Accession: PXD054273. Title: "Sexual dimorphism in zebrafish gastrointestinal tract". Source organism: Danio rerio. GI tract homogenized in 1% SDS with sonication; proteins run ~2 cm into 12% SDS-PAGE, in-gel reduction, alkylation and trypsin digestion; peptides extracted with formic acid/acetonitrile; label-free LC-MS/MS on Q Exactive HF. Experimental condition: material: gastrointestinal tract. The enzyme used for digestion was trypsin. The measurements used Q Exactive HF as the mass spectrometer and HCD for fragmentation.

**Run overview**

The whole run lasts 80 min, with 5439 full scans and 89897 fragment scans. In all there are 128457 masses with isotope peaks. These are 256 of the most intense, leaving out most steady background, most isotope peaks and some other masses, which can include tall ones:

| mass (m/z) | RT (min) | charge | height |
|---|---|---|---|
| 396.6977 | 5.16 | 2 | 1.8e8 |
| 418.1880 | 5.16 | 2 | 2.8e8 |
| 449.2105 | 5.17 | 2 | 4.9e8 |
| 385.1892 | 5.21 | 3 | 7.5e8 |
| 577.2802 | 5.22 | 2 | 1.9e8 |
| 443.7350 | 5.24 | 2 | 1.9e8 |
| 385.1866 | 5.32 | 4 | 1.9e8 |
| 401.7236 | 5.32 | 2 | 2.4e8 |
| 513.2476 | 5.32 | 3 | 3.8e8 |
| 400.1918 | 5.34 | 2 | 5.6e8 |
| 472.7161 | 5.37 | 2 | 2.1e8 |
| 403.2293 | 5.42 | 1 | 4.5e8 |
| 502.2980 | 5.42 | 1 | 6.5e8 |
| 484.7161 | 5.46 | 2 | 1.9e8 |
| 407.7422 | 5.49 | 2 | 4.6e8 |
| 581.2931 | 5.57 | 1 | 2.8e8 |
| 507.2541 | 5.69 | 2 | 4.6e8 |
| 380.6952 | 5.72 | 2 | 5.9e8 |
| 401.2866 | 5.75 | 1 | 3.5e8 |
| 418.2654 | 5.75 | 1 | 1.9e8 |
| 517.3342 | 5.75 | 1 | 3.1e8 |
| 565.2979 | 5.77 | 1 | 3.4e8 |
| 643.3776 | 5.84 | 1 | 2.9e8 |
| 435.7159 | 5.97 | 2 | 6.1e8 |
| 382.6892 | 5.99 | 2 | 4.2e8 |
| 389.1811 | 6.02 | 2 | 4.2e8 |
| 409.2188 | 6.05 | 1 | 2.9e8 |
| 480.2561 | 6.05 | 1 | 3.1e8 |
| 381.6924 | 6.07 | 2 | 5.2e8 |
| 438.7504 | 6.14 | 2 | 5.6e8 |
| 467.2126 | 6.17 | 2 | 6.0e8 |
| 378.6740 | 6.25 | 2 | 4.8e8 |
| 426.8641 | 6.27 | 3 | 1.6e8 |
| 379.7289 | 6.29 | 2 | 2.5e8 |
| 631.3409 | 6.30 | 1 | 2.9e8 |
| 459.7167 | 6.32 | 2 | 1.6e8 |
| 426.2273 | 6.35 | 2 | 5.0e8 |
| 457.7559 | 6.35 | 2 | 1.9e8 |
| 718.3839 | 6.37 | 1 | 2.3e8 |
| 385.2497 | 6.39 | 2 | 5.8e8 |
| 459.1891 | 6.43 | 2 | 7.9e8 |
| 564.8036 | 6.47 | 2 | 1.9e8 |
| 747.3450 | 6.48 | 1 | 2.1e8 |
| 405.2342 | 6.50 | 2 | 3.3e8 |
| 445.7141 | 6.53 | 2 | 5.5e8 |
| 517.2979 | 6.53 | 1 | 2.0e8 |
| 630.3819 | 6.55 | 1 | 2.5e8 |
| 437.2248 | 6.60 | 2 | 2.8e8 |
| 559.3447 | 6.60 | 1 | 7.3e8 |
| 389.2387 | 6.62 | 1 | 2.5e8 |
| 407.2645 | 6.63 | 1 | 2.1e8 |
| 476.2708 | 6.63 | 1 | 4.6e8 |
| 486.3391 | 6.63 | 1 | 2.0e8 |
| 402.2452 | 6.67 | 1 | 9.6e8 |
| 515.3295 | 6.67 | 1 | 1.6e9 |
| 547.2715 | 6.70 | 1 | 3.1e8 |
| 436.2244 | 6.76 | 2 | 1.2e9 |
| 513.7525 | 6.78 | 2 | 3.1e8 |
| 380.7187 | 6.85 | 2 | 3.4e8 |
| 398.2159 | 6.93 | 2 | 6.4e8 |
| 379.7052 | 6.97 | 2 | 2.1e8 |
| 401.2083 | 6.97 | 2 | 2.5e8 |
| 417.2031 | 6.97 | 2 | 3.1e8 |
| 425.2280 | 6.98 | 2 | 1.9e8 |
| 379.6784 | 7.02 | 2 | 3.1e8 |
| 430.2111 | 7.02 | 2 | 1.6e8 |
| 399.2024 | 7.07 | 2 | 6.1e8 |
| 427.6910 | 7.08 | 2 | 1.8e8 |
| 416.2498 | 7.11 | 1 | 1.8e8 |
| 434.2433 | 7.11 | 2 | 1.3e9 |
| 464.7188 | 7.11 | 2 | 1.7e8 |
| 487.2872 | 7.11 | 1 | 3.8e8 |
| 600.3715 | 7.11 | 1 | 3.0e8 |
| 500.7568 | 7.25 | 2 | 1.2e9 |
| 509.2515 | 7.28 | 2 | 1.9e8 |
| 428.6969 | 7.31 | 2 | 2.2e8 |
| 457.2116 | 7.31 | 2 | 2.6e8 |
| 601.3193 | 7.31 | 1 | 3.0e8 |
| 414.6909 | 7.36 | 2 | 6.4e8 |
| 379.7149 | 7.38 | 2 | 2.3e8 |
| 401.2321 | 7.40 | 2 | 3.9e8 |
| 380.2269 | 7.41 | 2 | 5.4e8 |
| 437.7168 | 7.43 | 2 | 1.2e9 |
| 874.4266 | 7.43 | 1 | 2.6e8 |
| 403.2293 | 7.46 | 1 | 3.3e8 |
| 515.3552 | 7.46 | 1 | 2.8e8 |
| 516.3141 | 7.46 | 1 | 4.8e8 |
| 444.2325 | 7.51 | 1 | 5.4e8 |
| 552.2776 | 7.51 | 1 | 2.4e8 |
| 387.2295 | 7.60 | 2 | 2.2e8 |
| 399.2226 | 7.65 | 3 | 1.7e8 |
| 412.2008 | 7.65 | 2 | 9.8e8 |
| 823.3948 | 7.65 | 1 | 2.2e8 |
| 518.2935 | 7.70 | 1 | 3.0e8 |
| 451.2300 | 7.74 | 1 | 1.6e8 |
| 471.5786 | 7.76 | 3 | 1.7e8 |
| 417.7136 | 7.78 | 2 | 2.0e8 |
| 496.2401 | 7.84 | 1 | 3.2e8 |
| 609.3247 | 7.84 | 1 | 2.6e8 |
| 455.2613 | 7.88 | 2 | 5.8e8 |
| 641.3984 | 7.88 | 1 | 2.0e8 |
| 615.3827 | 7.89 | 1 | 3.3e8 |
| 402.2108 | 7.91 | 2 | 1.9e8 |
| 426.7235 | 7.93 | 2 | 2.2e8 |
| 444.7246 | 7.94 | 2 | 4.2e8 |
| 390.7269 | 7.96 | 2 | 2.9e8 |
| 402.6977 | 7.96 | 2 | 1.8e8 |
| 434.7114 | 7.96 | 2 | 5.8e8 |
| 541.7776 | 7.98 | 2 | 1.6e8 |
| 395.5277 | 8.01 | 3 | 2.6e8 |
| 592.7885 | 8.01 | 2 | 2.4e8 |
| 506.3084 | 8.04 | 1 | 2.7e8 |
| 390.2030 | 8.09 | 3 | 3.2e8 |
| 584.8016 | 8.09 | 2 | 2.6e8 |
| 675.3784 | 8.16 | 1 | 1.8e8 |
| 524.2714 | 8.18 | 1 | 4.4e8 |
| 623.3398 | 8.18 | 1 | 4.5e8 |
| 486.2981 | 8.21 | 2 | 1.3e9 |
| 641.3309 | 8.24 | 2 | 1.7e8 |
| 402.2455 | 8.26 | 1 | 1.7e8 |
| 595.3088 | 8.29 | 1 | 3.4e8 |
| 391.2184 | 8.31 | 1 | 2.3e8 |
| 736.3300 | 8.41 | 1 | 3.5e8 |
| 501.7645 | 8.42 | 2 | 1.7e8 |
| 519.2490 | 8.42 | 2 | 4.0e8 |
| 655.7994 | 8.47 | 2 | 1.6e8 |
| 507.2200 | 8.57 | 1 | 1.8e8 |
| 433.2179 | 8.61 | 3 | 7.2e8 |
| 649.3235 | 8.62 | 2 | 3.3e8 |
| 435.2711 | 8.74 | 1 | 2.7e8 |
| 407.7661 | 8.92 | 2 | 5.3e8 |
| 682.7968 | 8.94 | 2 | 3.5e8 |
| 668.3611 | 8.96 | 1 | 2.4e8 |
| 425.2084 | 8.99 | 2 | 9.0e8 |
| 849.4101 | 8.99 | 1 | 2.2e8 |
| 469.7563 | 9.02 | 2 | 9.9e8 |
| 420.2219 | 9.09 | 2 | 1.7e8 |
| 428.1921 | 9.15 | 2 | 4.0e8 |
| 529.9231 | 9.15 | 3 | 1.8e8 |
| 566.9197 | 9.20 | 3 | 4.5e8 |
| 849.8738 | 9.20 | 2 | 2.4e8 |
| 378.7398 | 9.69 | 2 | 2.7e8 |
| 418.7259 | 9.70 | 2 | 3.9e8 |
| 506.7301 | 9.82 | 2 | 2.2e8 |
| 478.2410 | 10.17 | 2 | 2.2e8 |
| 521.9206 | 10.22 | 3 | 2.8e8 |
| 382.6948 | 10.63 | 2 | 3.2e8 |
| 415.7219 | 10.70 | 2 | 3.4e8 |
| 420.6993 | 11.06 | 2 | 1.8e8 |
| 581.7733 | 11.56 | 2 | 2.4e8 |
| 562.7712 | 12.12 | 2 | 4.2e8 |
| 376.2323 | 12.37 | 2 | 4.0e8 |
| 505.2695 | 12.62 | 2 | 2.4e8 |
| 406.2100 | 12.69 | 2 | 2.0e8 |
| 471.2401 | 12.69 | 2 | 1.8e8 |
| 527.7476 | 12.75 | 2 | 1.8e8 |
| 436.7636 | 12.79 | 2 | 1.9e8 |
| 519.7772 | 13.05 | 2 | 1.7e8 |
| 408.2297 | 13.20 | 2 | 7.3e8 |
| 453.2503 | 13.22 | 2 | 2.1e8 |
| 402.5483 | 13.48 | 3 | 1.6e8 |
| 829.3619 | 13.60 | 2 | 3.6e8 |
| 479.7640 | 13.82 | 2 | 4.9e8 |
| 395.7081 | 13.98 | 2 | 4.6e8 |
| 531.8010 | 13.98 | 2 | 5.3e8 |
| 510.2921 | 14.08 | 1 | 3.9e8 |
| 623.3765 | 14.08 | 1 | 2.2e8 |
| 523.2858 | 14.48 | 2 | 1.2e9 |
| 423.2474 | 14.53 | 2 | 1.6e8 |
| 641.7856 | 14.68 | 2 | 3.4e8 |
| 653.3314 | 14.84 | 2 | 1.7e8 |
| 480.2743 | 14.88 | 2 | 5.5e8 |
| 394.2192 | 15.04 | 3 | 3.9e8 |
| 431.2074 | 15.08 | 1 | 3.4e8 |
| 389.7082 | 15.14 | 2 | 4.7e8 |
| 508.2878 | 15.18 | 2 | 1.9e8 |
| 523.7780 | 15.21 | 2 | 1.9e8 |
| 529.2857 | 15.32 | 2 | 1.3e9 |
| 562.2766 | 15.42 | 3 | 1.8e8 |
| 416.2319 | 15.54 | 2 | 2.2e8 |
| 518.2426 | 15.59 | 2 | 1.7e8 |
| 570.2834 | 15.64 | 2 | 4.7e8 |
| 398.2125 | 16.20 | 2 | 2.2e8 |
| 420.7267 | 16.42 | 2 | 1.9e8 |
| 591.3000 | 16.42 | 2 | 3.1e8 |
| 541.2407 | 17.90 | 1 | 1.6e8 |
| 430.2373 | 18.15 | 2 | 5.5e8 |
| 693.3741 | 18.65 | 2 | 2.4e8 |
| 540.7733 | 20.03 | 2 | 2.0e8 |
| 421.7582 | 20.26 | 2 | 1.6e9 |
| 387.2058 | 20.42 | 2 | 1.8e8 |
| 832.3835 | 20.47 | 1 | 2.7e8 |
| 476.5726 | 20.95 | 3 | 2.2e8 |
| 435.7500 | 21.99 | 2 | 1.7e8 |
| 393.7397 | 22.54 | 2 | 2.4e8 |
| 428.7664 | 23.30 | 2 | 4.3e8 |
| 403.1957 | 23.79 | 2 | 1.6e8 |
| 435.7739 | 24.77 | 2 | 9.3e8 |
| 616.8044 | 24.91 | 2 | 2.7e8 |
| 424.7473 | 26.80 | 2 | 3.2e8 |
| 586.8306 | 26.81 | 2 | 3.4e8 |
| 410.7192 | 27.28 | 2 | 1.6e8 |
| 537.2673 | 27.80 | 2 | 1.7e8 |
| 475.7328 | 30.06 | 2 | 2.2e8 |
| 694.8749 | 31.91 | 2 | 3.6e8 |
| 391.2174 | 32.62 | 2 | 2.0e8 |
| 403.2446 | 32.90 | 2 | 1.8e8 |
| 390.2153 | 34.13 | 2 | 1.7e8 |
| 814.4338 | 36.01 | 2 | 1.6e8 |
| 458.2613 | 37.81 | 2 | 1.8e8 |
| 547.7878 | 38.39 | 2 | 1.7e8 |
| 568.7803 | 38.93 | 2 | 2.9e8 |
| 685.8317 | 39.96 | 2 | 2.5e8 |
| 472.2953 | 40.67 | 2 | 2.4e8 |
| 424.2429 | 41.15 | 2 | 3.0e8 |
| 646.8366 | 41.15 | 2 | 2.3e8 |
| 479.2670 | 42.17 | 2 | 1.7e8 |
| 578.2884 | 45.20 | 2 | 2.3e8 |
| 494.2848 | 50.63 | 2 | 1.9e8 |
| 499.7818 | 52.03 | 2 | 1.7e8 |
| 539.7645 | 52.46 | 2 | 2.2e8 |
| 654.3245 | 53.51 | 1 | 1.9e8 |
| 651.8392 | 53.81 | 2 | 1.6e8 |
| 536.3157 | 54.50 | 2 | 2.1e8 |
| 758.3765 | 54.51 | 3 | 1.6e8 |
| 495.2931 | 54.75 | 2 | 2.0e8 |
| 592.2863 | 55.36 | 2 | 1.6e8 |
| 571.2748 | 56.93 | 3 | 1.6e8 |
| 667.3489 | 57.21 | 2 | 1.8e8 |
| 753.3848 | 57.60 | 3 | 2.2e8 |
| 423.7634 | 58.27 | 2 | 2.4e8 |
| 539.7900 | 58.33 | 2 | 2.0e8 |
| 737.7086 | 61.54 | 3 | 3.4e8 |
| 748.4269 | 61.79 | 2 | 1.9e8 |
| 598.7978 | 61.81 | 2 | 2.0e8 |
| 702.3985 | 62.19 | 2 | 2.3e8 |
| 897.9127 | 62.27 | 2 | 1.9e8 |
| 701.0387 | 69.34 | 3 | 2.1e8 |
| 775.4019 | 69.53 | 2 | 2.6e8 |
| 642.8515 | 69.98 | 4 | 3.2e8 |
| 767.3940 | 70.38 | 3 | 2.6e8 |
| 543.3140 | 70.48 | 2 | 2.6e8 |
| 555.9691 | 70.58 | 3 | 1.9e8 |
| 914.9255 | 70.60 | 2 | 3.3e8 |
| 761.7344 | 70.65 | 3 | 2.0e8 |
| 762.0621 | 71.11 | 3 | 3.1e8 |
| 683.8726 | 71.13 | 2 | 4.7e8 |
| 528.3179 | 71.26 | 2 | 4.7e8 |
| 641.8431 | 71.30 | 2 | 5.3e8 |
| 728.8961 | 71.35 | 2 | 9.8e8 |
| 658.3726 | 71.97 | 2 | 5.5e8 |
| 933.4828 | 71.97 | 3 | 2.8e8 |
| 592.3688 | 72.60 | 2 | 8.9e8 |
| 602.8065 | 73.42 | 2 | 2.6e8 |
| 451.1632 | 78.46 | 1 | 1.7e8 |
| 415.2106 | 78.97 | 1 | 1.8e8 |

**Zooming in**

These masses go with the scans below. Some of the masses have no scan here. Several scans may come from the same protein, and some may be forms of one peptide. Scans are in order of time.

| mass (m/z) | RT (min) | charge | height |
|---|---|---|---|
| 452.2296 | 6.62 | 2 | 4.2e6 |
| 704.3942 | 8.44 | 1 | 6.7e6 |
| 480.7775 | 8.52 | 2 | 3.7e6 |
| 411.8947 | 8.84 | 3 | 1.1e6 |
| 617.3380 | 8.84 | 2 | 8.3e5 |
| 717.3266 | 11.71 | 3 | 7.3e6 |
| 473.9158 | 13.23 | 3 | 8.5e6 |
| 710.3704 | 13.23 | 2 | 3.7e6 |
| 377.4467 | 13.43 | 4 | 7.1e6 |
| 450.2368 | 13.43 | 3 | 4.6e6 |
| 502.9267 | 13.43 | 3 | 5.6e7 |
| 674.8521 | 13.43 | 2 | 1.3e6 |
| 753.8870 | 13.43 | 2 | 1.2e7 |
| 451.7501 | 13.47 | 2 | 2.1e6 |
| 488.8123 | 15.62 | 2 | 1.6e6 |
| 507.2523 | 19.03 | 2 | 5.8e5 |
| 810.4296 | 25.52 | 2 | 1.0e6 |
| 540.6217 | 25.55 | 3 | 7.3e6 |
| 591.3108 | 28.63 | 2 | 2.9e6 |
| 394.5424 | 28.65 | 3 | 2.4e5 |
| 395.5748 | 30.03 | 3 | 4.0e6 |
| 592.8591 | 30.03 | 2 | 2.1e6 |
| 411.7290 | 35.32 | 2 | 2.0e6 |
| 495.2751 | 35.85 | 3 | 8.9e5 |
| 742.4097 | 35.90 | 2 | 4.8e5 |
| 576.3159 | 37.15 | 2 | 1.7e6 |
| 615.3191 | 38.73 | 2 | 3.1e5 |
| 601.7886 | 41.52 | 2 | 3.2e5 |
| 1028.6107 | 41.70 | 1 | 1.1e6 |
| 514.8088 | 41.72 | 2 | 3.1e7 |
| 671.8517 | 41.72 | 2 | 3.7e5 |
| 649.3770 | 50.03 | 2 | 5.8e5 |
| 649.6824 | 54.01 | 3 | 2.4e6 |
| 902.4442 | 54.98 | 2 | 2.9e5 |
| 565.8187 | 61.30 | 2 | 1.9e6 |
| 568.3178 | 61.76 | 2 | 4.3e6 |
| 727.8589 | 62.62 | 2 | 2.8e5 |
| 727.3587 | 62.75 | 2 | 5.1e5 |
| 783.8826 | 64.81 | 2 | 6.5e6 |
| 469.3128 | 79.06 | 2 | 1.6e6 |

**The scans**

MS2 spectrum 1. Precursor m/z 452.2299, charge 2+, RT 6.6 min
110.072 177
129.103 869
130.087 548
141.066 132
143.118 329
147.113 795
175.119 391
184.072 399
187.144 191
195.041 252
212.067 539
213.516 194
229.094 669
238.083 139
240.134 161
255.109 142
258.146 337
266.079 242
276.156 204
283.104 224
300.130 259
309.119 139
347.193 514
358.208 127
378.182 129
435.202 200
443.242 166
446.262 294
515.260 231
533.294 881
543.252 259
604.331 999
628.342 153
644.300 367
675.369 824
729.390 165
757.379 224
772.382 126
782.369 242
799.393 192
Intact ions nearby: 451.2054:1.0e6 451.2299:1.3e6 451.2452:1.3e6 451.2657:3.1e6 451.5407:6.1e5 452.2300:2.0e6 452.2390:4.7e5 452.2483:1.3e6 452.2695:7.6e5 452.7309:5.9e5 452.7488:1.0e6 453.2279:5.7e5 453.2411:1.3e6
Matched peaks: 147.113 y1, 276.156 y2, 347.193 y3, 446.262 y4, 533.294 y5, 604.331 y6, 675.369 y7, 229.094 b2, 300.130 b3, 129.103 y1-18, 130.087 y1-17, 258.146 y2-18, 772.382 y8-17, 212.067 b2-17, 283.104 b3-17
Plausible peptides:
* NNAASVAEK (confident)

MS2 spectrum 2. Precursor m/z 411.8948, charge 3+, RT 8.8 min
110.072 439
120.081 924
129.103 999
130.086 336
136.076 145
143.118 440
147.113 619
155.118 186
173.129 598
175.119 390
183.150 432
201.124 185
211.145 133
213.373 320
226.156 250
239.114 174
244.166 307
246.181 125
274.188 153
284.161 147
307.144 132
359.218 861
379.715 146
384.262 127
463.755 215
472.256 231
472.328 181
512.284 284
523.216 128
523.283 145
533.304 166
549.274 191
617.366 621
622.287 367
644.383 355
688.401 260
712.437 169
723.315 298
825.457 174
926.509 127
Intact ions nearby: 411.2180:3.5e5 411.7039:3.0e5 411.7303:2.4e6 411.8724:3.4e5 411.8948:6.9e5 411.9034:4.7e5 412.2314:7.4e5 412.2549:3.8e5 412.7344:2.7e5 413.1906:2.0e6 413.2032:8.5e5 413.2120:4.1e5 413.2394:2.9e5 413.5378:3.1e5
Matched peaks: 175.119 y1, 472.328 y4, 688.401 y6, 825.457 y7, 926.509 y8, 463.755 y8^2+, 384.262 y3-17, 523.283 y9-18^2+, 143.118 a2, 110.072 imm H
Plausible peptides:
* AVHTHSEALLR (confident)

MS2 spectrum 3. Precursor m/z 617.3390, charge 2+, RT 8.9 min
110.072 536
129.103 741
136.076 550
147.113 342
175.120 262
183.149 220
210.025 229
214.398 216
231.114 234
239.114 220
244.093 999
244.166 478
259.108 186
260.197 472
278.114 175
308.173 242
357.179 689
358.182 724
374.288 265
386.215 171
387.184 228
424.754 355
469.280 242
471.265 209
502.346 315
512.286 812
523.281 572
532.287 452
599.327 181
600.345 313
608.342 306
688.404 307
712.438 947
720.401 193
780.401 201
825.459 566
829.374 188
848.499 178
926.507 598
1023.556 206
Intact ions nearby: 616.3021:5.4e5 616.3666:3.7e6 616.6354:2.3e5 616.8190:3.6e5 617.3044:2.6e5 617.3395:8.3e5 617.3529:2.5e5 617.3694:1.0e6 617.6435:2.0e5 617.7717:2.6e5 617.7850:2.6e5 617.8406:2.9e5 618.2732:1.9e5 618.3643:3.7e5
The same neutral mass as scan 2, at another charge and at about the same time. The peaks in common include scan 2's y1, y6, y7 and y8.
Matched peaks: 175.120 y1, 688.404 y6, 825.459 y7, 926.507 y8, 532.287 y9^2+, 308.173 b3, 523.281 y9-18^2+, 110.072 imm H
Plausible peptides:
* AVHTHSEALLR (confident)

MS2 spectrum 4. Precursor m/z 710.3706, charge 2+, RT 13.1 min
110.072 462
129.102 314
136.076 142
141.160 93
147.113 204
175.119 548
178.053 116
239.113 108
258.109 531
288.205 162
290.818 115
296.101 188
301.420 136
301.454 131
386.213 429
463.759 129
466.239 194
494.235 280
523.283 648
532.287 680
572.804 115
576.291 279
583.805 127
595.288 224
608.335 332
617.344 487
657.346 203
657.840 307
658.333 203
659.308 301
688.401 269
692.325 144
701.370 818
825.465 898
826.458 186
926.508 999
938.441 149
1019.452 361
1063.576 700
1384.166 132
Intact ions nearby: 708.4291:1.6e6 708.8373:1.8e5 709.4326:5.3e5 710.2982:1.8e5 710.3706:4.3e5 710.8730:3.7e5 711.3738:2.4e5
Relative to scan 3, this peptide measures about 186.06 Da heavier. Shared peaks include that scan's y1, y6, y7, y8 and y9^2+. Shifted by that mass: scan 3's b3 to 494.235 (b5 here).
Matched peaks: 175.119 y1, 288.205 y2, 688.401 y6, 825.465 y7, 926.508 y8, 463.759 y8^2+, 1063.576 y9, 532.287 y9^2+, 617.344 y11^2+, 258.109 b3, 494.235 b5, 595.288 b6, 1019.452 b10, 523.283 y9-18^2+, 608.335 y11-18^2+, 466.239 a5, 701.370 parent-18^2+, 239.113 HT internal, 110.072 imm H
Plausible peptides:
* ADAVHTHSEALLR (confident)

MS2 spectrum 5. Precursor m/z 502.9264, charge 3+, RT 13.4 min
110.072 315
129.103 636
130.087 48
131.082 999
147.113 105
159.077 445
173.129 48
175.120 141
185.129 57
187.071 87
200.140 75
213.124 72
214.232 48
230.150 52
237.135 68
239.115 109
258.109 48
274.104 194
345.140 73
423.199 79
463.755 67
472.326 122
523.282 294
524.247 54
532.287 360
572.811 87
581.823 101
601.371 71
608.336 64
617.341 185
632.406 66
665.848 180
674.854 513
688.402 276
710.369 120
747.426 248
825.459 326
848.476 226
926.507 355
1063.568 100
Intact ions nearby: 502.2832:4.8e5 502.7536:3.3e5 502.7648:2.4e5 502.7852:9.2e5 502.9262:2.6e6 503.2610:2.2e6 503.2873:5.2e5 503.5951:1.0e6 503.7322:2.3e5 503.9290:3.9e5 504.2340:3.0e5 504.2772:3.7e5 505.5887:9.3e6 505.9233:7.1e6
Relative to scan 4, the neutral mass is about 87.03 Da heavier. Shared peaks include scan 4's y1, y6, y7, y8, y8^2+, y9, y9^2+ and y11^2+. Moved by the same mass: scan 4's b3 to 345.140 (b4 here).
Matched peaks: 175.120 y1, 472.326 y4, 601.371 y5, 688.402 y6, 825.459 y7, 926.507 y8, 463.755 y8^2+, 1063.568 y9, 532.287 y9^2+, 581.823 y10^2+, 617.341 y11^2+, 674.854 y12^2+, 710.369 y13^2+, 159.077 b2, 274.104 b3, 345.140 b4, 523.282 y9-18^2+, 572.811 y10-18^2+, 608.336 y11-18^2+, 665.848 y12-18^2+, 131.082 a2, 185.129 AL internal, 187.071 AD internal, 237.135 VH internal, 239.115 HT internal, 258.109 ADA internal, 423.199 DAVH internal, 110.072 imm H
Plausible peptides:
* SADAVHTHSEALLR (confident)

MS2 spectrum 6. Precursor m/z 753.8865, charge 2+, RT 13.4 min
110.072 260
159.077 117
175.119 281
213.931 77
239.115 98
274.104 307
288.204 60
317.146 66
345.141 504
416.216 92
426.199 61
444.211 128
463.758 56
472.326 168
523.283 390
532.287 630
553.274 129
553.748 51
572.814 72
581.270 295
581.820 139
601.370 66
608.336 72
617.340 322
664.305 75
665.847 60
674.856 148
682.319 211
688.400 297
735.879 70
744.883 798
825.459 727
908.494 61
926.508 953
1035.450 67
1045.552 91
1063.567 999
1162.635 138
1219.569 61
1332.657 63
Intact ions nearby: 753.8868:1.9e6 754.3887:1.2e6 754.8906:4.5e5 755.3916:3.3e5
Same neutral mass as scan 5, in a different charge state and at about the same time. Shared peaks include scan 5's y7, y8, y8^2+, y9, y9^2+, y10^2+, y11^2+ and y12^2+.
Matched peaks: 175.119 y1, 288.204 y2, 472.326 y4, 601.370 y5, 688.400 y6, 825.459 y7, 926.508 y8, 463.758 y8^2+, 1063.567 y9, 532.287 y9^2+, 1162.635 y10, 581.820 y10^2+, 617.340 y11^2+, 674.856 y12^2+, 159.077 b2, 274.104 b3, 345.141 b4, 444.211 b5, 581.270 b6, 682.319 b7, 1035.450 b10, 553.748 b11^2+, 1219.569 b12, 1332.657 b13, 908.494 y8-18, 1045.552 y9-18, 523.283 y9-18^2+, 572.814 y10-18^2+, 608.336 y11-18^2+, 665.847 y12-18^2+, 426.199 b5-18, 664.305 b7-18, 317.146 a4, 416.216 a5, 553.274 a6, 744.883 parent-18^2+, 239.115 HT internal, 110.072 imm H
Plausible peptides:
* SADAVHTHSEALLR (confident)

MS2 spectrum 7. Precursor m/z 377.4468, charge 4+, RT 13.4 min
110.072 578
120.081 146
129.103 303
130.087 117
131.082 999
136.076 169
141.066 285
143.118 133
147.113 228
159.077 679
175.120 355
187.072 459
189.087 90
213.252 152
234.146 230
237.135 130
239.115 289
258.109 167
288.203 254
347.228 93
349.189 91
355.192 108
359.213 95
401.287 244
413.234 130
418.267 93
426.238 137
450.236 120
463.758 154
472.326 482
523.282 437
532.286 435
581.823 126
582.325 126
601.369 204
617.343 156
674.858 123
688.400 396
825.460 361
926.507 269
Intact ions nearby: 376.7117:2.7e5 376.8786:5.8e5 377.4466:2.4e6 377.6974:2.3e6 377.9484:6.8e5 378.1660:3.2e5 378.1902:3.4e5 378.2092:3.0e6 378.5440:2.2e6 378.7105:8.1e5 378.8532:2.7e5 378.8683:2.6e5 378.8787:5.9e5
The same neutral mass as scan 6, at another charge and at about the same time. Recurring here: that scan's y6, y7, y8, y8^2+, y9^2+, y10^2+, y11^2+ and y12^2+.
Matched peaks: 175.120 y1, 288.203 y2, 401.287 y3, 472.326 y4, 601.369 y5, 688.400 y6, 825.460 y7, 413.234 y7^2+, 926.507 y8, 463.758 y8^2+, 532.286 y9^2+, 355.192 y9^3+, 581.823 y10^2+, 617.343 y11^2+, 674.858 y12^2+, 450.236 y12^3+, 159.077 b2, 523.282 y9-18^2+, 141.066 b2-18, 131.082 a2, 187.072 AD internal, 237.135 VH internal, 239.115 HT internal, 258.109 ADA internal, 110.072 imm H, 582.325 y10^2+ isotope
Plausible peptides:
* SADAVHTHSEALLR (confident)

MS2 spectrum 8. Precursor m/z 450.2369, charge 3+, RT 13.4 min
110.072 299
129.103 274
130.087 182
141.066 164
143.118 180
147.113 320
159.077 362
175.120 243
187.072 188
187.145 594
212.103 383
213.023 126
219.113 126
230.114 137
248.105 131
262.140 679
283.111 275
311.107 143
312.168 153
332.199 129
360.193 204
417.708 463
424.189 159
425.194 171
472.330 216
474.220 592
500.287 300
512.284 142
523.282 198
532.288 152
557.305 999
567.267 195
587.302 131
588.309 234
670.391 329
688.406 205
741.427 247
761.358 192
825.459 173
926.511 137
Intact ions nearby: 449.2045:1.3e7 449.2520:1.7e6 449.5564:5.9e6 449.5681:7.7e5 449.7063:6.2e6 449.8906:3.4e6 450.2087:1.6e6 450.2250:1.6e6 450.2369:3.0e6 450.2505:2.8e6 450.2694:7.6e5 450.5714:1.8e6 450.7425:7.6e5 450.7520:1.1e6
Against scan 4, this peptide measures about 71.04 Da lighter. The peaks in common include that scan's y1, y6, y7, y8 and y9^2+. Moved by the same mass: scan 4's b3 to 187.072 (b2 here).
Matched peaks: 175.120 y1, 472.330 y4, 688.406 y6, 825.459 y7, 926.511 y8, 532.288 y9^2+, 187.072 b2, 212.103 b4^2+, 670.391 y6-18, 523.282 y9-18^2+, 159.077 a2, 110.072 imm H
Plausible peptides:
* DAVHTHSEALLR (confident)

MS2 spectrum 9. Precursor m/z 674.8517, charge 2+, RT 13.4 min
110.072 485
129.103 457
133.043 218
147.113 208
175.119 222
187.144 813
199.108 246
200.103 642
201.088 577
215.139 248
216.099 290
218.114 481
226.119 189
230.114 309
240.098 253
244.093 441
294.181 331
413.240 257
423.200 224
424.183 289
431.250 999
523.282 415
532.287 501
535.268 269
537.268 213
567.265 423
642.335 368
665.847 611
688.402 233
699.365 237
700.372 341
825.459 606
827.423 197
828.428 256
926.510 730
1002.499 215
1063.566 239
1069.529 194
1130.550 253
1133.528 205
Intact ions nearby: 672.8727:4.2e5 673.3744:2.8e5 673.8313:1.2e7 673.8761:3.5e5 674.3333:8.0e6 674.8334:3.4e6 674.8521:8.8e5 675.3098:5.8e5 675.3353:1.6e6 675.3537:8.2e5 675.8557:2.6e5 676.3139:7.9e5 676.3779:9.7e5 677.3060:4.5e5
The same neutral mass as scan 8, in a different charge state and at about the same time. Recurring here: that scan's y1, y6, y7, y8 and y9^2+.
Matched peaks: 175.119 y1, 688.402 y6, 825.459 y7, 926.510 y8, 1063.566 y9, 532.287 y9^2+, 423.200 b4, 523.282 y9-18^2+, 665.847 parent-18^2+, 110.072 imm H
Plausible peptides:
* DAVHTHSEALLR (probable)

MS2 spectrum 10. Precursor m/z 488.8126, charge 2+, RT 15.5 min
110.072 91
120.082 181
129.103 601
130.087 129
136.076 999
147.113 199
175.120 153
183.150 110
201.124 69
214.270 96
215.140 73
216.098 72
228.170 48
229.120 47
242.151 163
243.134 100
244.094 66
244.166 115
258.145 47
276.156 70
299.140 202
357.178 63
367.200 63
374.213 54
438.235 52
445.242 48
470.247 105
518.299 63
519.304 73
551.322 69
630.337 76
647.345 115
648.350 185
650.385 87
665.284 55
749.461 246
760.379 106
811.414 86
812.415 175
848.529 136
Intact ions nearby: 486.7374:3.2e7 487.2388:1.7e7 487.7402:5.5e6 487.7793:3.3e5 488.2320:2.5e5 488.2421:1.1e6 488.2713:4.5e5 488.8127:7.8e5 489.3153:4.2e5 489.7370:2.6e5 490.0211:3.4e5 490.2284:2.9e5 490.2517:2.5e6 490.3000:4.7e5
Matched peaks: 147.113 y1, 367.200 y3, 438.235 y4, 551.322 y5, 650.385 y6, 749.461 y7, 848.529 y8, 228.170 b2, 129.103 y1-18, 130.087 y1-17, 242.151 LAG internal, 136.076 imm Y
Plausible peptides:
* KVVVLAGYK (confident)

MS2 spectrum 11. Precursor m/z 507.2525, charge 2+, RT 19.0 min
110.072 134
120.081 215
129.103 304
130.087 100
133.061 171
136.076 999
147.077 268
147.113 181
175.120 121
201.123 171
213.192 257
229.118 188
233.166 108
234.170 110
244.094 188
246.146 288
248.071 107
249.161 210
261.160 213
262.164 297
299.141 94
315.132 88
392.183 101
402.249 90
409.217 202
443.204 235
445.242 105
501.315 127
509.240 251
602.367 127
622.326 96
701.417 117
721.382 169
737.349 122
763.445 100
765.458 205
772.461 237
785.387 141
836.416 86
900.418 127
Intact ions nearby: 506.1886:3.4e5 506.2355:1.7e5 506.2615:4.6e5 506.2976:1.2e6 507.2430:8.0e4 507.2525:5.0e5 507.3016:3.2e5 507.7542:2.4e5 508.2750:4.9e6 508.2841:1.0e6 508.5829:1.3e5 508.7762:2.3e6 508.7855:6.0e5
Matched peaks: 147.113 y1, 509.240 y4, 622.326 y5, 785.387 y6, 900.418 y7, 229.118 b2, 392.183 b3, 129.103 y1-18, 130.087 y1-17, 445.242 y4-64, 836.416 y7-64, 201.123 a2, 136.076 imm Y
Plausible peptides:
* LDYLSQM[+15.9949]K (confident)

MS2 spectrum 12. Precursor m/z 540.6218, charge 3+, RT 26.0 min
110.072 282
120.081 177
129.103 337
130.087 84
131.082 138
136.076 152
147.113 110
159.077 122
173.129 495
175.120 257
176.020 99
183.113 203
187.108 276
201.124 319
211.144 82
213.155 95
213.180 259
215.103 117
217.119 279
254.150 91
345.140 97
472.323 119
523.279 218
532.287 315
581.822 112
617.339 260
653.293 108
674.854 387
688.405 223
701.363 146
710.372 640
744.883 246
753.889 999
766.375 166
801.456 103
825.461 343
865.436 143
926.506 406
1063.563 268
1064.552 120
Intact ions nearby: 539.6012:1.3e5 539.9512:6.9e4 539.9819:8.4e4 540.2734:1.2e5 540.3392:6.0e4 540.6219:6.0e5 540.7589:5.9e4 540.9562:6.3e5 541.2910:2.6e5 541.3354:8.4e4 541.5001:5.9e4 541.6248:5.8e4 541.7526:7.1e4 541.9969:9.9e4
Against scan 6, the neutral mass is about 113.09 Da heavier. The peaks in common include scan 6's y6, y7, y8, y9, y9^2+, y10^2+, y11^2+ and y12^2+.
Matched peaks: 175.120 y1, 472.323 y4, 688.405 y6, 825.461 y7, 926.506 y8, 1063.563 y9, 532.287 y9^2+, 581.822 y10^2+, 617.339 y11^2+, 674.854 y12^2+, 710.372 y13^2+, 753.889 y14^2+, 201.124 b2, 523.279 y9-18^2+, 701.363 y13-18^2+, 744.883 y14-18^2+, 183.113 b2-18, 254.150 b3-18, 173.129 a2, 131.082 SA-28 internal, 159.077 SA internal, 345.140 SADA internal, 110.072 imm H
Plausible peptides:
* LSADAVHTHSEALLR (confident)

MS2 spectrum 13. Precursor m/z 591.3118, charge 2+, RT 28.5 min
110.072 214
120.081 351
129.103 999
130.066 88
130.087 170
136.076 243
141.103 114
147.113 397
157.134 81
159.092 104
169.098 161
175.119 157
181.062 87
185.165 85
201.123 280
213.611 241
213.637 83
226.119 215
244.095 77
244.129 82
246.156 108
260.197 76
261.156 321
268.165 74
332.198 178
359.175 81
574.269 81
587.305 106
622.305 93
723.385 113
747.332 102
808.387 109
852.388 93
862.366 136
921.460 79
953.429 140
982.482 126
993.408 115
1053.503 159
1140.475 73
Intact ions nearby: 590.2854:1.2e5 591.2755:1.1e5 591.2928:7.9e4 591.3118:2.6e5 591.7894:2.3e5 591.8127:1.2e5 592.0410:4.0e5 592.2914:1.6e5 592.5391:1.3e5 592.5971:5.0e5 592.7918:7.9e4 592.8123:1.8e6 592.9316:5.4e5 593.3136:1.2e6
Matched peaks: 147.113 y1, 261.156 y2, 723.385 y5, 982.482 y7, 1053.503 y8, 622.305 b5, 808.387 b6, 921.460 b7, 129.103 y1-18, 130.087 y1-17, 244.129 y2-17, 136.076 imm Y, 159.092 imm W
Plausible peptides:
* KAC[+57.0215]VYWLNK (confident)

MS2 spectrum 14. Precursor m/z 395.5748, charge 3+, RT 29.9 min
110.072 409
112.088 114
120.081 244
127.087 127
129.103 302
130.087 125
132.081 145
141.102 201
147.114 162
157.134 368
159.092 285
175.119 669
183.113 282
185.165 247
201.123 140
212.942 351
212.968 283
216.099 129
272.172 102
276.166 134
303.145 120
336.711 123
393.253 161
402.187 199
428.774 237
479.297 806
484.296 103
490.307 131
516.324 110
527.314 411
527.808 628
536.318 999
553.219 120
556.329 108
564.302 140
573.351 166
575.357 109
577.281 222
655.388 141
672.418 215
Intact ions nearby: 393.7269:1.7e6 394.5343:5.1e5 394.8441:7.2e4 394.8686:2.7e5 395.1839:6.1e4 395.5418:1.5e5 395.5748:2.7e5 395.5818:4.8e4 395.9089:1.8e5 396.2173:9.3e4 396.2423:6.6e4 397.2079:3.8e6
Matched peaks: 175.119 y1, 573.351 y4, 672.418 y5, 336.711 y5^2+, 393.253 y6^2+, 428.774 y7^2+, 479.297 y8^2+, 536.318 y9^2+, 556.329 y4-17, 655.388 y5-17, 527.314 y9-18^2+, 527.808 y9-17^2+, 216.099 NT internal, 112.088 imm R-17
Plausible peptides:
* INTALVELRR (confident)

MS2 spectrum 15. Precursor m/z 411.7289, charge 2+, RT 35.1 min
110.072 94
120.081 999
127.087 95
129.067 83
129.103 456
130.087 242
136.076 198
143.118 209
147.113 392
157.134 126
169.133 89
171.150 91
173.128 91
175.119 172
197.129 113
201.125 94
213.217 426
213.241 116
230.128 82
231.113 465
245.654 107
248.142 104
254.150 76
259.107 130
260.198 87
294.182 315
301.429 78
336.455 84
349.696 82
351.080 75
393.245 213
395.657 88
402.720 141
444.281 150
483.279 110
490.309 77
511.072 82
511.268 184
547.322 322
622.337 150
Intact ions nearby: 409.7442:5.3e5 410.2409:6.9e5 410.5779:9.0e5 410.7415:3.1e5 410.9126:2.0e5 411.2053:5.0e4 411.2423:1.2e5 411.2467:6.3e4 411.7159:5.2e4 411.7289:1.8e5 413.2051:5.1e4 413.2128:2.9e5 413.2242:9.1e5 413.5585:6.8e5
Matched peaks: 147.113 y1, 294.182 y2, 393.245 y3, 490.309 y4, 245.654 y4^2+, 547.322 y5, 129.103 y1-18, 130.087 y1-17, 259.107 b2-17, 511.268 b5-18, 248.142 a2, 402.720 parent-18^2+, 169.133 PV-28 internal, 197.129 PV internal, 254.150 GPV internal, 120.081 imm F
Plausible peptides:
* QFGPVFK (probable)

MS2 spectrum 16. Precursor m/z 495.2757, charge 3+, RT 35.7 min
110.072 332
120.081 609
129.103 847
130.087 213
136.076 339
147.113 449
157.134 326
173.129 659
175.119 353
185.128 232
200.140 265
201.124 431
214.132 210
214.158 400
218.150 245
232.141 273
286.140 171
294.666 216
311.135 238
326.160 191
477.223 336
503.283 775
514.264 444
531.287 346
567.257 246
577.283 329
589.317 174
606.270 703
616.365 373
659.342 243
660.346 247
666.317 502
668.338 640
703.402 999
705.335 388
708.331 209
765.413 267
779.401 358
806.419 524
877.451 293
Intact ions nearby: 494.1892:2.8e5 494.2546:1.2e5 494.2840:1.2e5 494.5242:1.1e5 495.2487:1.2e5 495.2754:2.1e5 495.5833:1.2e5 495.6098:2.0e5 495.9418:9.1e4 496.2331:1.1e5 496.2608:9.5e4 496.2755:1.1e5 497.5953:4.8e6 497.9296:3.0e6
Matched peaks: 147.113 y1, 218.150 y2, 503.283 y5, 616.365 y6, 703.402 y7, 514.264 b5, 668.338 b7, 129.103 y1-18, 130.087 y1-17, 200.140 y2-18, 201.124 y2-17, 326.160 b7-17^2+, 660.346 b14-18^2+, 286.140 IGD internal
Plausible peptides:
* VKGDNPGISIGDIAK (confident)

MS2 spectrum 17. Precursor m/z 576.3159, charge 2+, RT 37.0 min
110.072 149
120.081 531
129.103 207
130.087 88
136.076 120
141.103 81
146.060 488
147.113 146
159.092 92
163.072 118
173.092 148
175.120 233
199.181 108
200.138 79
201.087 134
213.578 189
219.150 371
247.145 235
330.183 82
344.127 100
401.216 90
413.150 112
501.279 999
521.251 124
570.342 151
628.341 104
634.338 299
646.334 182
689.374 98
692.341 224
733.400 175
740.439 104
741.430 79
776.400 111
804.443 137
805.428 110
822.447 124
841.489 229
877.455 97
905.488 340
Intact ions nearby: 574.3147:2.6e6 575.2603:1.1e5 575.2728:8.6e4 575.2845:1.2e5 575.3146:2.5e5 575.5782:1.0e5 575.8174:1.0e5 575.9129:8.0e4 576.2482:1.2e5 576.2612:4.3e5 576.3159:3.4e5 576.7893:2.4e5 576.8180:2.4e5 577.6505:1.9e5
Matched peaks: 175.120 y1, 521.251 y4, 634.338 y5, 733.400 y6, 804.443 y7, 905.488 y8, 247.145 b2, 740.439 y7-64, 841.489 y8-64, 330.183 b3-18, 401.216 b4-18, 741.430 b7-18, 219.150 a2, 120.081 imm F
Plausible peptides:
* VFTAVLQAM[+15.9949]R (confident)

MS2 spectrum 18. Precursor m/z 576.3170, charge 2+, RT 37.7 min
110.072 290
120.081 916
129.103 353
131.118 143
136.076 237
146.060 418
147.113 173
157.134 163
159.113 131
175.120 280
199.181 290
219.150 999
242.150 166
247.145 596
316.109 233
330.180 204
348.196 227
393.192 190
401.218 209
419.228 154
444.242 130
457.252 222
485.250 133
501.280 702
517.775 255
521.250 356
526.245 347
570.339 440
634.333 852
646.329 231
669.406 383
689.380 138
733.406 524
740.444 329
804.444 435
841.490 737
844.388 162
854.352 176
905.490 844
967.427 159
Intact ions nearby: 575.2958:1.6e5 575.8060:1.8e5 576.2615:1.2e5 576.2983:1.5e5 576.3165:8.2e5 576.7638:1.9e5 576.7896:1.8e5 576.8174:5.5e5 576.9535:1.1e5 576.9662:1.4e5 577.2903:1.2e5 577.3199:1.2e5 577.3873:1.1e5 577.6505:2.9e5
Same precursor as scan 17. The peaks in common include scan 17's b2, y1, y4, y5, y6, y7 and y8.
Matched peaks: 175.120 y1, 393.192 y3, 521.250 y4, 634.333 y5, 733.406 y6, 804.444 y7, 905.490 y8, 247.145 b2, 348.196 b3, 419.228 b4, 457.252 y4-64, 570.339 y5-64, 669.406 y6-64, 740.444 y7-64, 841.490 y8-64, 444.242 y8-18^2+, 517.775 y9-18^2+, 330.180 b3-18, 401.218 b4-18, 219.150 a2, 242.150 LQ internal, 120.081 imm F
Plausible peptides:
* VFTAVLQAM[+15.9949]R (confident)

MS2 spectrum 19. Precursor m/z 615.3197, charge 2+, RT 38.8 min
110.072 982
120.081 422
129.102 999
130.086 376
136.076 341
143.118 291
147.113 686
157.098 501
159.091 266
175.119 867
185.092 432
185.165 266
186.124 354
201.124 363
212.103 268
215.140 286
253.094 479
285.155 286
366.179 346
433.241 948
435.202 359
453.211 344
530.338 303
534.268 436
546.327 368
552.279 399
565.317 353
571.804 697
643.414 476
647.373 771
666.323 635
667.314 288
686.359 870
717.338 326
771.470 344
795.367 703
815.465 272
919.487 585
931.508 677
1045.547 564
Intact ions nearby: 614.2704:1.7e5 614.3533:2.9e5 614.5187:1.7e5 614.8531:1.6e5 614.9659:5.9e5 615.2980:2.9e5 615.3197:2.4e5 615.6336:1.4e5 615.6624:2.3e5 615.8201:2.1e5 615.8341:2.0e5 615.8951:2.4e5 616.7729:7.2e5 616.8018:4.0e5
Matched peaks: 175.119 y1, 643.414 y5, 771.470 y6, 931.508 y7, 1045.547 y8, 571.804 y9^2+, 185.092 b2, 157.098 a2
Plausible peptides:
* SPNC[+57.0215]QLEILR (confident)
Likely co-fragmented peptide: HDLSVNEEGSQTISAQK, charge 3, m/z 614.97; its peaks: 147.113 y1, 253.094 b2, 366.179 b3, 433.241 y4, 453.211 b4, 546.327 y5, 552.279 b5, 647.373 y6, 666.323 b6, 795.367 b7, 919.487 y9

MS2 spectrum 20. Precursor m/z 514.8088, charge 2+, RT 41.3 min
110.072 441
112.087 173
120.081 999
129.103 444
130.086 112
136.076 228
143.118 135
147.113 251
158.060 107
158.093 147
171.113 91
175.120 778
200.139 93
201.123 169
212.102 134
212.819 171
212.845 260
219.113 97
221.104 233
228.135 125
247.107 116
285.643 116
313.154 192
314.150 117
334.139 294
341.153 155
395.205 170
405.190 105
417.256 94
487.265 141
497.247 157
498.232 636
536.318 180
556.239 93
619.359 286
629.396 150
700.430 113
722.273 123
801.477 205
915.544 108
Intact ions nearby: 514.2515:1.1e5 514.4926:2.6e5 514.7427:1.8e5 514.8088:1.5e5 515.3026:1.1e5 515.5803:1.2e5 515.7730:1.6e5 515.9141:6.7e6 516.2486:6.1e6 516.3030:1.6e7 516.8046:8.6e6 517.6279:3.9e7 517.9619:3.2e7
Matched peaks: 175.120 y1, 629.396 y5, 700.430 y6, 801.477 y7, 915.544 y8, 228.135 b2, 158.093 y1-17, 200.139 a2, 112.087 imm R-17
Plausible peptides:
* INTALVELR (confident)

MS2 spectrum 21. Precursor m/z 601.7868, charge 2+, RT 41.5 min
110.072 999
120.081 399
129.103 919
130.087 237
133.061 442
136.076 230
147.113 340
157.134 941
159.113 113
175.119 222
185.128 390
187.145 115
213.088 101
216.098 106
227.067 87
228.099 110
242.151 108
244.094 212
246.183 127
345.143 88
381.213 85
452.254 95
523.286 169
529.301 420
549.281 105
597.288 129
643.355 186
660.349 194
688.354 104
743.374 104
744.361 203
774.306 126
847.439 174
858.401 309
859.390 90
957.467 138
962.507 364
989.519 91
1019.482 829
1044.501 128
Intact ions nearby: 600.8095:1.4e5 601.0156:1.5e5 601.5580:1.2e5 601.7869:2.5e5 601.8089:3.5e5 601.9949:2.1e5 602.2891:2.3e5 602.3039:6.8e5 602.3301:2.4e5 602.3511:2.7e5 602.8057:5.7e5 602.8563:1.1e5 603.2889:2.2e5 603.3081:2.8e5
Matched peaks: 147.113 y1, 381.213 y3, 597.288 y5, 744.361 y6, 858.401 y7, 957.467 y8, 1044.501 y9, 129.103 y1-18, 130.087 y1-17, 228.099 b3-18, 120.081 imm F
Plausible peptides:
* GTSVNFSEFSK (confident)

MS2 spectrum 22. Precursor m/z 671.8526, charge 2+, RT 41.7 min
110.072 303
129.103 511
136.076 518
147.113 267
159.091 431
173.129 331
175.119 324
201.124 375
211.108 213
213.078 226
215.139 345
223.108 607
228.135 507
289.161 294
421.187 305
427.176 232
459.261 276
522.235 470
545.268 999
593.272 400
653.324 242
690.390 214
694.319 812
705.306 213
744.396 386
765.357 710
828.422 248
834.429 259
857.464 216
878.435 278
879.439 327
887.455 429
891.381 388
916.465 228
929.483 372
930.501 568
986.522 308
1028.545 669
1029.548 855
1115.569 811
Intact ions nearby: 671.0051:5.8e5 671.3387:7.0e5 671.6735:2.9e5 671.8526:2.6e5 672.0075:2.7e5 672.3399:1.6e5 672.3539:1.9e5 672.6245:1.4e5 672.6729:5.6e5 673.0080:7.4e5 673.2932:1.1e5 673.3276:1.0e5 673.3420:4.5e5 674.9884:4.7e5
Matched peaks: 175.119 y1, 289.161 y3, 744.396 y7, 986.522 y9, 1115.569 y10, 228.135 b2, 211.108 b2-17
Plausible peptides:
* VQEEIDQVIGGR (likely)
* VQEEIDQVLGGR (unlikely)
I/L variants: identical fragment masses.

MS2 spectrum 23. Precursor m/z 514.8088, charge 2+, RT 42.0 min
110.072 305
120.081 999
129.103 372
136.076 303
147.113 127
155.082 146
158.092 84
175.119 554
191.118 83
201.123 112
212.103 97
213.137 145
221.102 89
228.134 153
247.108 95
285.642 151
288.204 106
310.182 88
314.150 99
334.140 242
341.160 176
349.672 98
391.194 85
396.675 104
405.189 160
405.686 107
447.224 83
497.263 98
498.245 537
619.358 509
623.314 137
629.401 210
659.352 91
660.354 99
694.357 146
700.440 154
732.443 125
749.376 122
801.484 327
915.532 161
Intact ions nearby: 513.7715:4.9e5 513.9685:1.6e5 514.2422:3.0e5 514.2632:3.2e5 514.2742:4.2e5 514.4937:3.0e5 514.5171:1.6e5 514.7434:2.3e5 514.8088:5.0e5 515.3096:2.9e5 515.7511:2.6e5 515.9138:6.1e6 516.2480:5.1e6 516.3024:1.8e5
The same precursor as scan 20. Recurring here: that scan's b2, y1, y5, y6, y7 and y8.
Matched peaks: 175.119 y1, 288.204 y2, 629.401 y5, 700.440 y6, 801.484 y7, 915.532 y8, 228.134 b2, 158.092 y1-17
Plausible peptides:
* INTALVELR (confident)

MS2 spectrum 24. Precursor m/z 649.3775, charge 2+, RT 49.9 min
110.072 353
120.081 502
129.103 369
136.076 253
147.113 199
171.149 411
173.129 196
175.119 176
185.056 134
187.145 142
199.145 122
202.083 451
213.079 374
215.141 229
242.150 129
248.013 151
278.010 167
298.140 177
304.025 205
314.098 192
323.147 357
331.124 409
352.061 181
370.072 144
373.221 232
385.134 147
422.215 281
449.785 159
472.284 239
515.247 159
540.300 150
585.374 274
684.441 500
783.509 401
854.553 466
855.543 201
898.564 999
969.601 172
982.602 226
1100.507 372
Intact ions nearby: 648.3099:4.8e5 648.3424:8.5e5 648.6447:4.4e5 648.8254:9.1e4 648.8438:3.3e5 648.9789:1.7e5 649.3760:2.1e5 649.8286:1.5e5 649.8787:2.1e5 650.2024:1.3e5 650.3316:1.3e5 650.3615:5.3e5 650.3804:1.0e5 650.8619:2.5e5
Matched peaks: 175.119 y1, 373.221 y3, 472.284 y4, 585.374 y5, 684.441 y6, 783.509 y7, 854.553 y8, 982.602 y9, 515.247 b5, 185.056 b2-18, 298.140 b3-18
Plausible peptides:
* DSIQAVVIVPTR (confident)

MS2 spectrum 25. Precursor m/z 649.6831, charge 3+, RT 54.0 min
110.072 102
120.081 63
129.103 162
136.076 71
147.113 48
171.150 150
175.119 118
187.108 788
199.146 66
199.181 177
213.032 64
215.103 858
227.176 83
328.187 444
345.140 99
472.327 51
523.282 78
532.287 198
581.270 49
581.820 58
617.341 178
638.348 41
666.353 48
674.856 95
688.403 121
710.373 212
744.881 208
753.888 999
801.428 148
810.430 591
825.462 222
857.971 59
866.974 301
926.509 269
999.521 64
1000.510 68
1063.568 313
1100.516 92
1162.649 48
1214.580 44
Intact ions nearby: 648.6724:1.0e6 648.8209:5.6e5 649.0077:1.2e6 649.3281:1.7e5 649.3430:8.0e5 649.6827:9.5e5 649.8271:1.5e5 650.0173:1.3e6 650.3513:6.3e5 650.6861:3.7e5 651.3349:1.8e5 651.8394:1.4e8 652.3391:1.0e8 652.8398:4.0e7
Compared with scan 12, this peptide measures about 327.18 Da heavier. The peaks in common include scan 12's y8, y9, y9^2+, y10^2+, y11^2+, y12^2+, y13^2+ and y14^2+.
Matched peaks: 175.119 y1, 472.327 y4, 688.403 y6, 825.462 y7, 926.509 y8, 1063.568 y9, 532.287 y9^2+, 581.820 y10^2+, 617.341 y11^2+, 674.856 y12^2+, 710.373 y13^2+, 753.888 y14^2+, 810.430 y15^2+, 866.974 y16^2+, 215.103 b2, 328.187 b3, 523.282 y9-18^2+, 744.881 y14-18^2+, 801.428 y15-18^2+, 857.971 y16-18^2+, 187.108 a2, 199.181 LL-28 internal, 227.176 LL internal, 345.140 SADA internal, 110.072 imm H
Plausible peptides:
* DVLLSADAVHTHSEALLR (confident)

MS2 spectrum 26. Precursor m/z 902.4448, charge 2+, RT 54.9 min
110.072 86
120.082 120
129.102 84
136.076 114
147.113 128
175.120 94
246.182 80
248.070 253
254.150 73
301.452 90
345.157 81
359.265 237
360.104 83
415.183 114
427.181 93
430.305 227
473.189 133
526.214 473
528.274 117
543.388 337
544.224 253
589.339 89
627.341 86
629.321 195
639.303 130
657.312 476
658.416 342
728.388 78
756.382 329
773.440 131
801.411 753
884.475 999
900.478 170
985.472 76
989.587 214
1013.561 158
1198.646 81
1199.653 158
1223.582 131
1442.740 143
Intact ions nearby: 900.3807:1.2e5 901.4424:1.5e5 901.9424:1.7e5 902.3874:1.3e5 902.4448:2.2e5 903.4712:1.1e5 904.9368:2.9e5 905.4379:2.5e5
Matched peaks: -
Plausible peptides: not identified

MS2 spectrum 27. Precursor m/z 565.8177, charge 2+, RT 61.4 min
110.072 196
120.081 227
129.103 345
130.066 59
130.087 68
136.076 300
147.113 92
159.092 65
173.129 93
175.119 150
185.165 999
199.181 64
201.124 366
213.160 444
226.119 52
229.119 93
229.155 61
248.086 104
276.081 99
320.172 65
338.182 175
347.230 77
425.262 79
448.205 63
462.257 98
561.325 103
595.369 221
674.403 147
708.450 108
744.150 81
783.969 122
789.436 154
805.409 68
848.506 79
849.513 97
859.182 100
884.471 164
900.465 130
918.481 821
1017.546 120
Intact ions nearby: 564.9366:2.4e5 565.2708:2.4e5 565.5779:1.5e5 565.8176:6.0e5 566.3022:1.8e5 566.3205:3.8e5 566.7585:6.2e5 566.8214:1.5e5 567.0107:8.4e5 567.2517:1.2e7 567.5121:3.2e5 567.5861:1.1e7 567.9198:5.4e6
Matched peaks: 147.113 y1, 347.230 y3, 462.257 y4, 561.325 y5, 674.403 y6, 789.436 y7, 918.481 y8, 1017.546 y9, 213.160 b2, 129.103 y1-18, 130.087 y1-17, 900.465 y8-18, 185.165 a2, 173.129 SL-28 internal, 201.124 SL internal, 229.119 VE internal
Plausible peptides:
* LVEDLVDSLK (confident)

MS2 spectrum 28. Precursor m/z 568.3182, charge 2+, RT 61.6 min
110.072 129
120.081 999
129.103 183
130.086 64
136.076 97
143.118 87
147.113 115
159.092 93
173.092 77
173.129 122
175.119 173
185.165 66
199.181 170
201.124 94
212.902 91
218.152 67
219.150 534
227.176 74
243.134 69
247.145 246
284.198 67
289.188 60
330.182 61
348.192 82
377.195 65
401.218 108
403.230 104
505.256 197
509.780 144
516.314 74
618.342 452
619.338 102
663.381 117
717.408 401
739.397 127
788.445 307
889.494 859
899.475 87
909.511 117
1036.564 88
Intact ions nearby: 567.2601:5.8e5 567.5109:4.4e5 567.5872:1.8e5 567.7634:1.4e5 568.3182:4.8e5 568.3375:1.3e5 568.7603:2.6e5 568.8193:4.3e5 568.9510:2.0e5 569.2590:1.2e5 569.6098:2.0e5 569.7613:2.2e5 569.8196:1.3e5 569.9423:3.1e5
Against scan 17, the neutral mass is about 16.00 Da lighter. Recurring here: that scan's b2 and y1. Moved by the same mass: scan 17's y4 to 505.256, y5 to 618.342, y6 to 717.408, y7 to 788.445, y8 to 889.494.
Matched peaks: 175.119 y1, 377.195 y3, 505.256 y4, 618.342 y5, 717.408 y6, 788.445 y7, 889.494 y8, 1036.564 y9, 247.145 b2, 348.192 b3, 509.780 y9-18^2+, 330.182 b3-18, 401.218 b4-18, 219.150 a2, 173.092 TA internal, 284.198 AVL internal, 120.081 imm F
Plausible peptides:
* VFTAVLQAMR (confident)

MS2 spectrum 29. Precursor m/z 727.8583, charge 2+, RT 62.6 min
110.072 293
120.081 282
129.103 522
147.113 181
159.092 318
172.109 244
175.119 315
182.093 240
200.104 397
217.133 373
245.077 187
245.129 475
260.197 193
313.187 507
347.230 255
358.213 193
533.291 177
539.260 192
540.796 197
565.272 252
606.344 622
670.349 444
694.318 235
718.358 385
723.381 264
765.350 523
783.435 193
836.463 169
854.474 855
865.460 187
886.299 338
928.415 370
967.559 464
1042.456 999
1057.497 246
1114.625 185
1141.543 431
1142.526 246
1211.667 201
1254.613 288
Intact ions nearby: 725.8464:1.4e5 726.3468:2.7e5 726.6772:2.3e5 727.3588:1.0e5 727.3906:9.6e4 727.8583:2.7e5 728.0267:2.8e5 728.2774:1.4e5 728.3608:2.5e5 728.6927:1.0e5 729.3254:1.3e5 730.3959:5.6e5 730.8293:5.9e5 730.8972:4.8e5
Matched peaks: 175.119 y1, 565.272 y5, 694.318 y6, 765.350 y7, 928.415 y8, 1042.456 y9, 1141.543 y10, 1254.613 y11, 200.104 b2, 313.187 b3, 182.093 b2-18, 172.109 a2, 718.358 parent-18^2+, 120.081 imm F
Plausible peptides:
* QALVNYAEAFGDR isolated at M+1 (confident)

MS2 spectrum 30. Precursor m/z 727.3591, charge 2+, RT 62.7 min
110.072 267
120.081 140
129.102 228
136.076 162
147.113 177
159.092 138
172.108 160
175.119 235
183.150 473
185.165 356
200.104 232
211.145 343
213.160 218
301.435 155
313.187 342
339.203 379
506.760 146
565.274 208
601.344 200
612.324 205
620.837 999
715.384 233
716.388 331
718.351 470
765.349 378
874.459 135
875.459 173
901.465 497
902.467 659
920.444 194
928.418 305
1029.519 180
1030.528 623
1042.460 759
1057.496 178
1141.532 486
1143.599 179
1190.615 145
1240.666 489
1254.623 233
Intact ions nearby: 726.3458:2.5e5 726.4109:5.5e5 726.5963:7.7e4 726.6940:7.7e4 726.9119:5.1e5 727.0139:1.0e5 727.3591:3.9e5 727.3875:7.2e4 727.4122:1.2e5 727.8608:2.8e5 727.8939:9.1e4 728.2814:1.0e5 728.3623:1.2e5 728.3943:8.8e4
Matched peaks: 175.119 y1, 565.274 y5, 765.349 y7, 928.418 y8, 1042.460 y9, 1141.532 y10, 1254.623 y11, 200.104 b2, 313.187 b3, 172.108 a2, 718.351 parent-18^2+, 120.081 imm F, 136.076 imm Y
Plausible peptides:
* QALVNYAEAFGDR (confident)
Likely co-fragmented peptide: VLPLQWNGQAGLR, charge 2, m/z 726.41; its peaks: 213.160 b2, 601.344 y6, 715.384 y7, 901.465 y8, 1029.519 y9

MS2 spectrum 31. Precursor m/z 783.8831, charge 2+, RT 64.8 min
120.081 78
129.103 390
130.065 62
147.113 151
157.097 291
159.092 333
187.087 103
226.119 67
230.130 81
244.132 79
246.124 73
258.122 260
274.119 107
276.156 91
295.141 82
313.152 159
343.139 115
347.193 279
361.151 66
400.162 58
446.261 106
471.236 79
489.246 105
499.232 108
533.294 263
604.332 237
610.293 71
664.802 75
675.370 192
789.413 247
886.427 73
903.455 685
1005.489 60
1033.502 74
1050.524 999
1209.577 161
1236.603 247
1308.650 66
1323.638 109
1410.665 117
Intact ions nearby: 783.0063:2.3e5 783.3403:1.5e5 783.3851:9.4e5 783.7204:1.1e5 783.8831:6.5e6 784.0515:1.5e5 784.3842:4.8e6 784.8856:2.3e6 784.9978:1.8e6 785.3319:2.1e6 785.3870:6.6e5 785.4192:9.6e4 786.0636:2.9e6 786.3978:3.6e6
Against scan 1, the neutral mass is about 663.31 Da heavier. Shared peaks include that scan's y1, y2, y3, y4, y5, y6 and y7.
Matched peaks: 147.113 y1, 276.156 y2, 347.193 y3, 446.261 y4, 533.294 y5, 604.332 y6, 675.370 y7, 789.413 y8, 903.455 y9, 1050.524 y10, 1236.603 y11, 1323.638 y12, 1410.665 y13, 157.097 b2, 244.132 b3, 886.427 y9-17, 1033.502 y10-17, 610.293 y11-17^2+, 226.119 b3-18, 313.152 b4-18, 499.232 b5-18, 129.103 a2, 246.124 SW-28 internal, 274.119 SW internal, 343.139 SSW-18 internal, 361.151 SSW internal, 120.081 imm F, 159.092 imm W
Plausible peptides:
* GVSSWFNNAASVAEK (confident)

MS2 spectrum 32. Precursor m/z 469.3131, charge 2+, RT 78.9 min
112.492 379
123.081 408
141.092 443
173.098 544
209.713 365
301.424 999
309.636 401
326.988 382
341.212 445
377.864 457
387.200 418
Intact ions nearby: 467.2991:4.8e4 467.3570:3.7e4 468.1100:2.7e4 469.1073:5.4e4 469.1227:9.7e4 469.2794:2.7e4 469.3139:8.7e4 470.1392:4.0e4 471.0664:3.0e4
Matched peaks: -
Plausible peptides: none found

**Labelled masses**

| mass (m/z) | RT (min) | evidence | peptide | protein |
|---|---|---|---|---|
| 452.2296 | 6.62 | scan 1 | NNAASVAEK | slc3a2a |
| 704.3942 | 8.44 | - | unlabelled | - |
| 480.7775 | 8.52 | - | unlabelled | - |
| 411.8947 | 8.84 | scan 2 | AVHTHSEALLR | rtn4b |
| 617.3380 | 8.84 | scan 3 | AVHTHSEALLR | rtn4b |
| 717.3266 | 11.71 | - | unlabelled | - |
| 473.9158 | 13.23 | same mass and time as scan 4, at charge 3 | ADAVHTHSEALLR | rtn4b |
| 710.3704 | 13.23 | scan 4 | ADAVHTHSEALLR | rtn4b |
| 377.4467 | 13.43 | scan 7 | SADAVHTHSEALLR | rtn4b |
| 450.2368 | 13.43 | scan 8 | DAVHTHSEALLR | rtn4b |
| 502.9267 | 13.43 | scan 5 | SADAVHTHSEALLR | rtn4b |
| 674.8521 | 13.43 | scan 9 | DAVHTHSEALLR | rtn4b |
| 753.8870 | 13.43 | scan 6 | SADAVHTHSEALLR | rtn4b |
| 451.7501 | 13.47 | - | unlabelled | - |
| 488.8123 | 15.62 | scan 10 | KVVVLAGYK | cyp2k16 |
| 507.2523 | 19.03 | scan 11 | LDYLSQM[+15.9949]K | slc3a2a |
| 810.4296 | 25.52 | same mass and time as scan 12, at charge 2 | LSADAVHTHSEALLR | rtn4b |
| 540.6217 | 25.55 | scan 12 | LSADAVHTHSEALLR | rtn4b |
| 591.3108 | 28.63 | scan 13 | KAC[+57.0215]VYWLNK | slc3a2a |
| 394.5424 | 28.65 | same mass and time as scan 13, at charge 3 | KAC[+57.0215]VYWLNK | slc3a2a |
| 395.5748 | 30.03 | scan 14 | INTALVELRR | rtn4b |
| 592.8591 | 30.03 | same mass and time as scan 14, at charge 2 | INTALVELRR | rtn4b |
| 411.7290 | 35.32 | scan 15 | QFGPVFK | cyp2k16 |
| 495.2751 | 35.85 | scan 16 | VKGDNPGISIGDIAK | hmgb2a |
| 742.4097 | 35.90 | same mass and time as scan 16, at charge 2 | VKGDNPGISIGDIAK | hmgb2a |
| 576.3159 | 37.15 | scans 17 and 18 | VFTAVLQAM[+15.9949]R | rtn4b |
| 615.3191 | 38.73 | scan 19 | SPNC[+57.0215]QLEILR | si:ch73-236c18.7 |
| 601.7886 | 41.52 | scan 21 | GTSVNFSEFSK | hmgb2a |
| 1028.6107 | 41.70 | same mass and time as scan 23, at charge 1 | INTALVELR | rtn4b |
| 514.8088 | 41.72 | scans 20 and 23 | INTALVELR | rtn4b |
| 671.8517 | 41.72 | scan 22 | VQEEIDQVIGGR (I or L uncertain) | cyp2k16 |
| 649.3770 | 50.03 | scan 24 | DSIQAVVIVPTR | ddx6 |
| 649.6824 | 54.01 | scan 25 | DVLLSADAVHTHSEALLR | rtn4b |
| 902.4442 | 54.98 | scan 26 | unlabelled | - |
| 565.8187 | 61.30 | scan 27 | LVEDLVDSLK | rtn4b |
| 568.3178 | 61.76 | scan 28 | VFTAVLQAMR | rtn4b |
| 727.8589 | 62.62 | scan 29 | QALVNYAEAFGDR isolated at M+1 | cyp2k16 |
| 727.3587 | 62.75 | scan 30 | QALVNYAEAFGDR | cyp2k16 |
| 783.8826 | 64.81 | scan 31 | GVSSWFNNAASVAEK | slc3a2a |
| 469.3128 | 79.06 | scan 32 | unlabelled | - |

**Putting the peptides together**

- Scans 1, 11, 13 and 31: 4 peptides of Solute carrier family 3 member 2a (slc3a2a, F1QSI9). These scans cover residues 132-139, 198-212 and 215-223 of its 485 residues.
- Scans 2, 3, 4, 5, 6, 7, 8, 9, 12, 14, 17, 18, 20, 23, 25, 27 and 28: 10 peptides of Reticulon (rtn4b, Q4G5V0). These scans cover residues 739-748, 763-780, 782-791 and 794-803 of its 875 residues.
- Scans 10, 15, 22, 29 and 30: 4 peptides of Cytochrome P450 2K16 (cyp2k16, A0A0R4IQ63). These scans cover residues 70-76, 83-91, 95-107 and 334-345 of its 502 residues.
- Scans 16 and 21: 2 peptides of High mobility group protein B2 (hmgb2a, A0A8M1N808). These scans cover residues 32-42 and 113-127 of its 213 residues.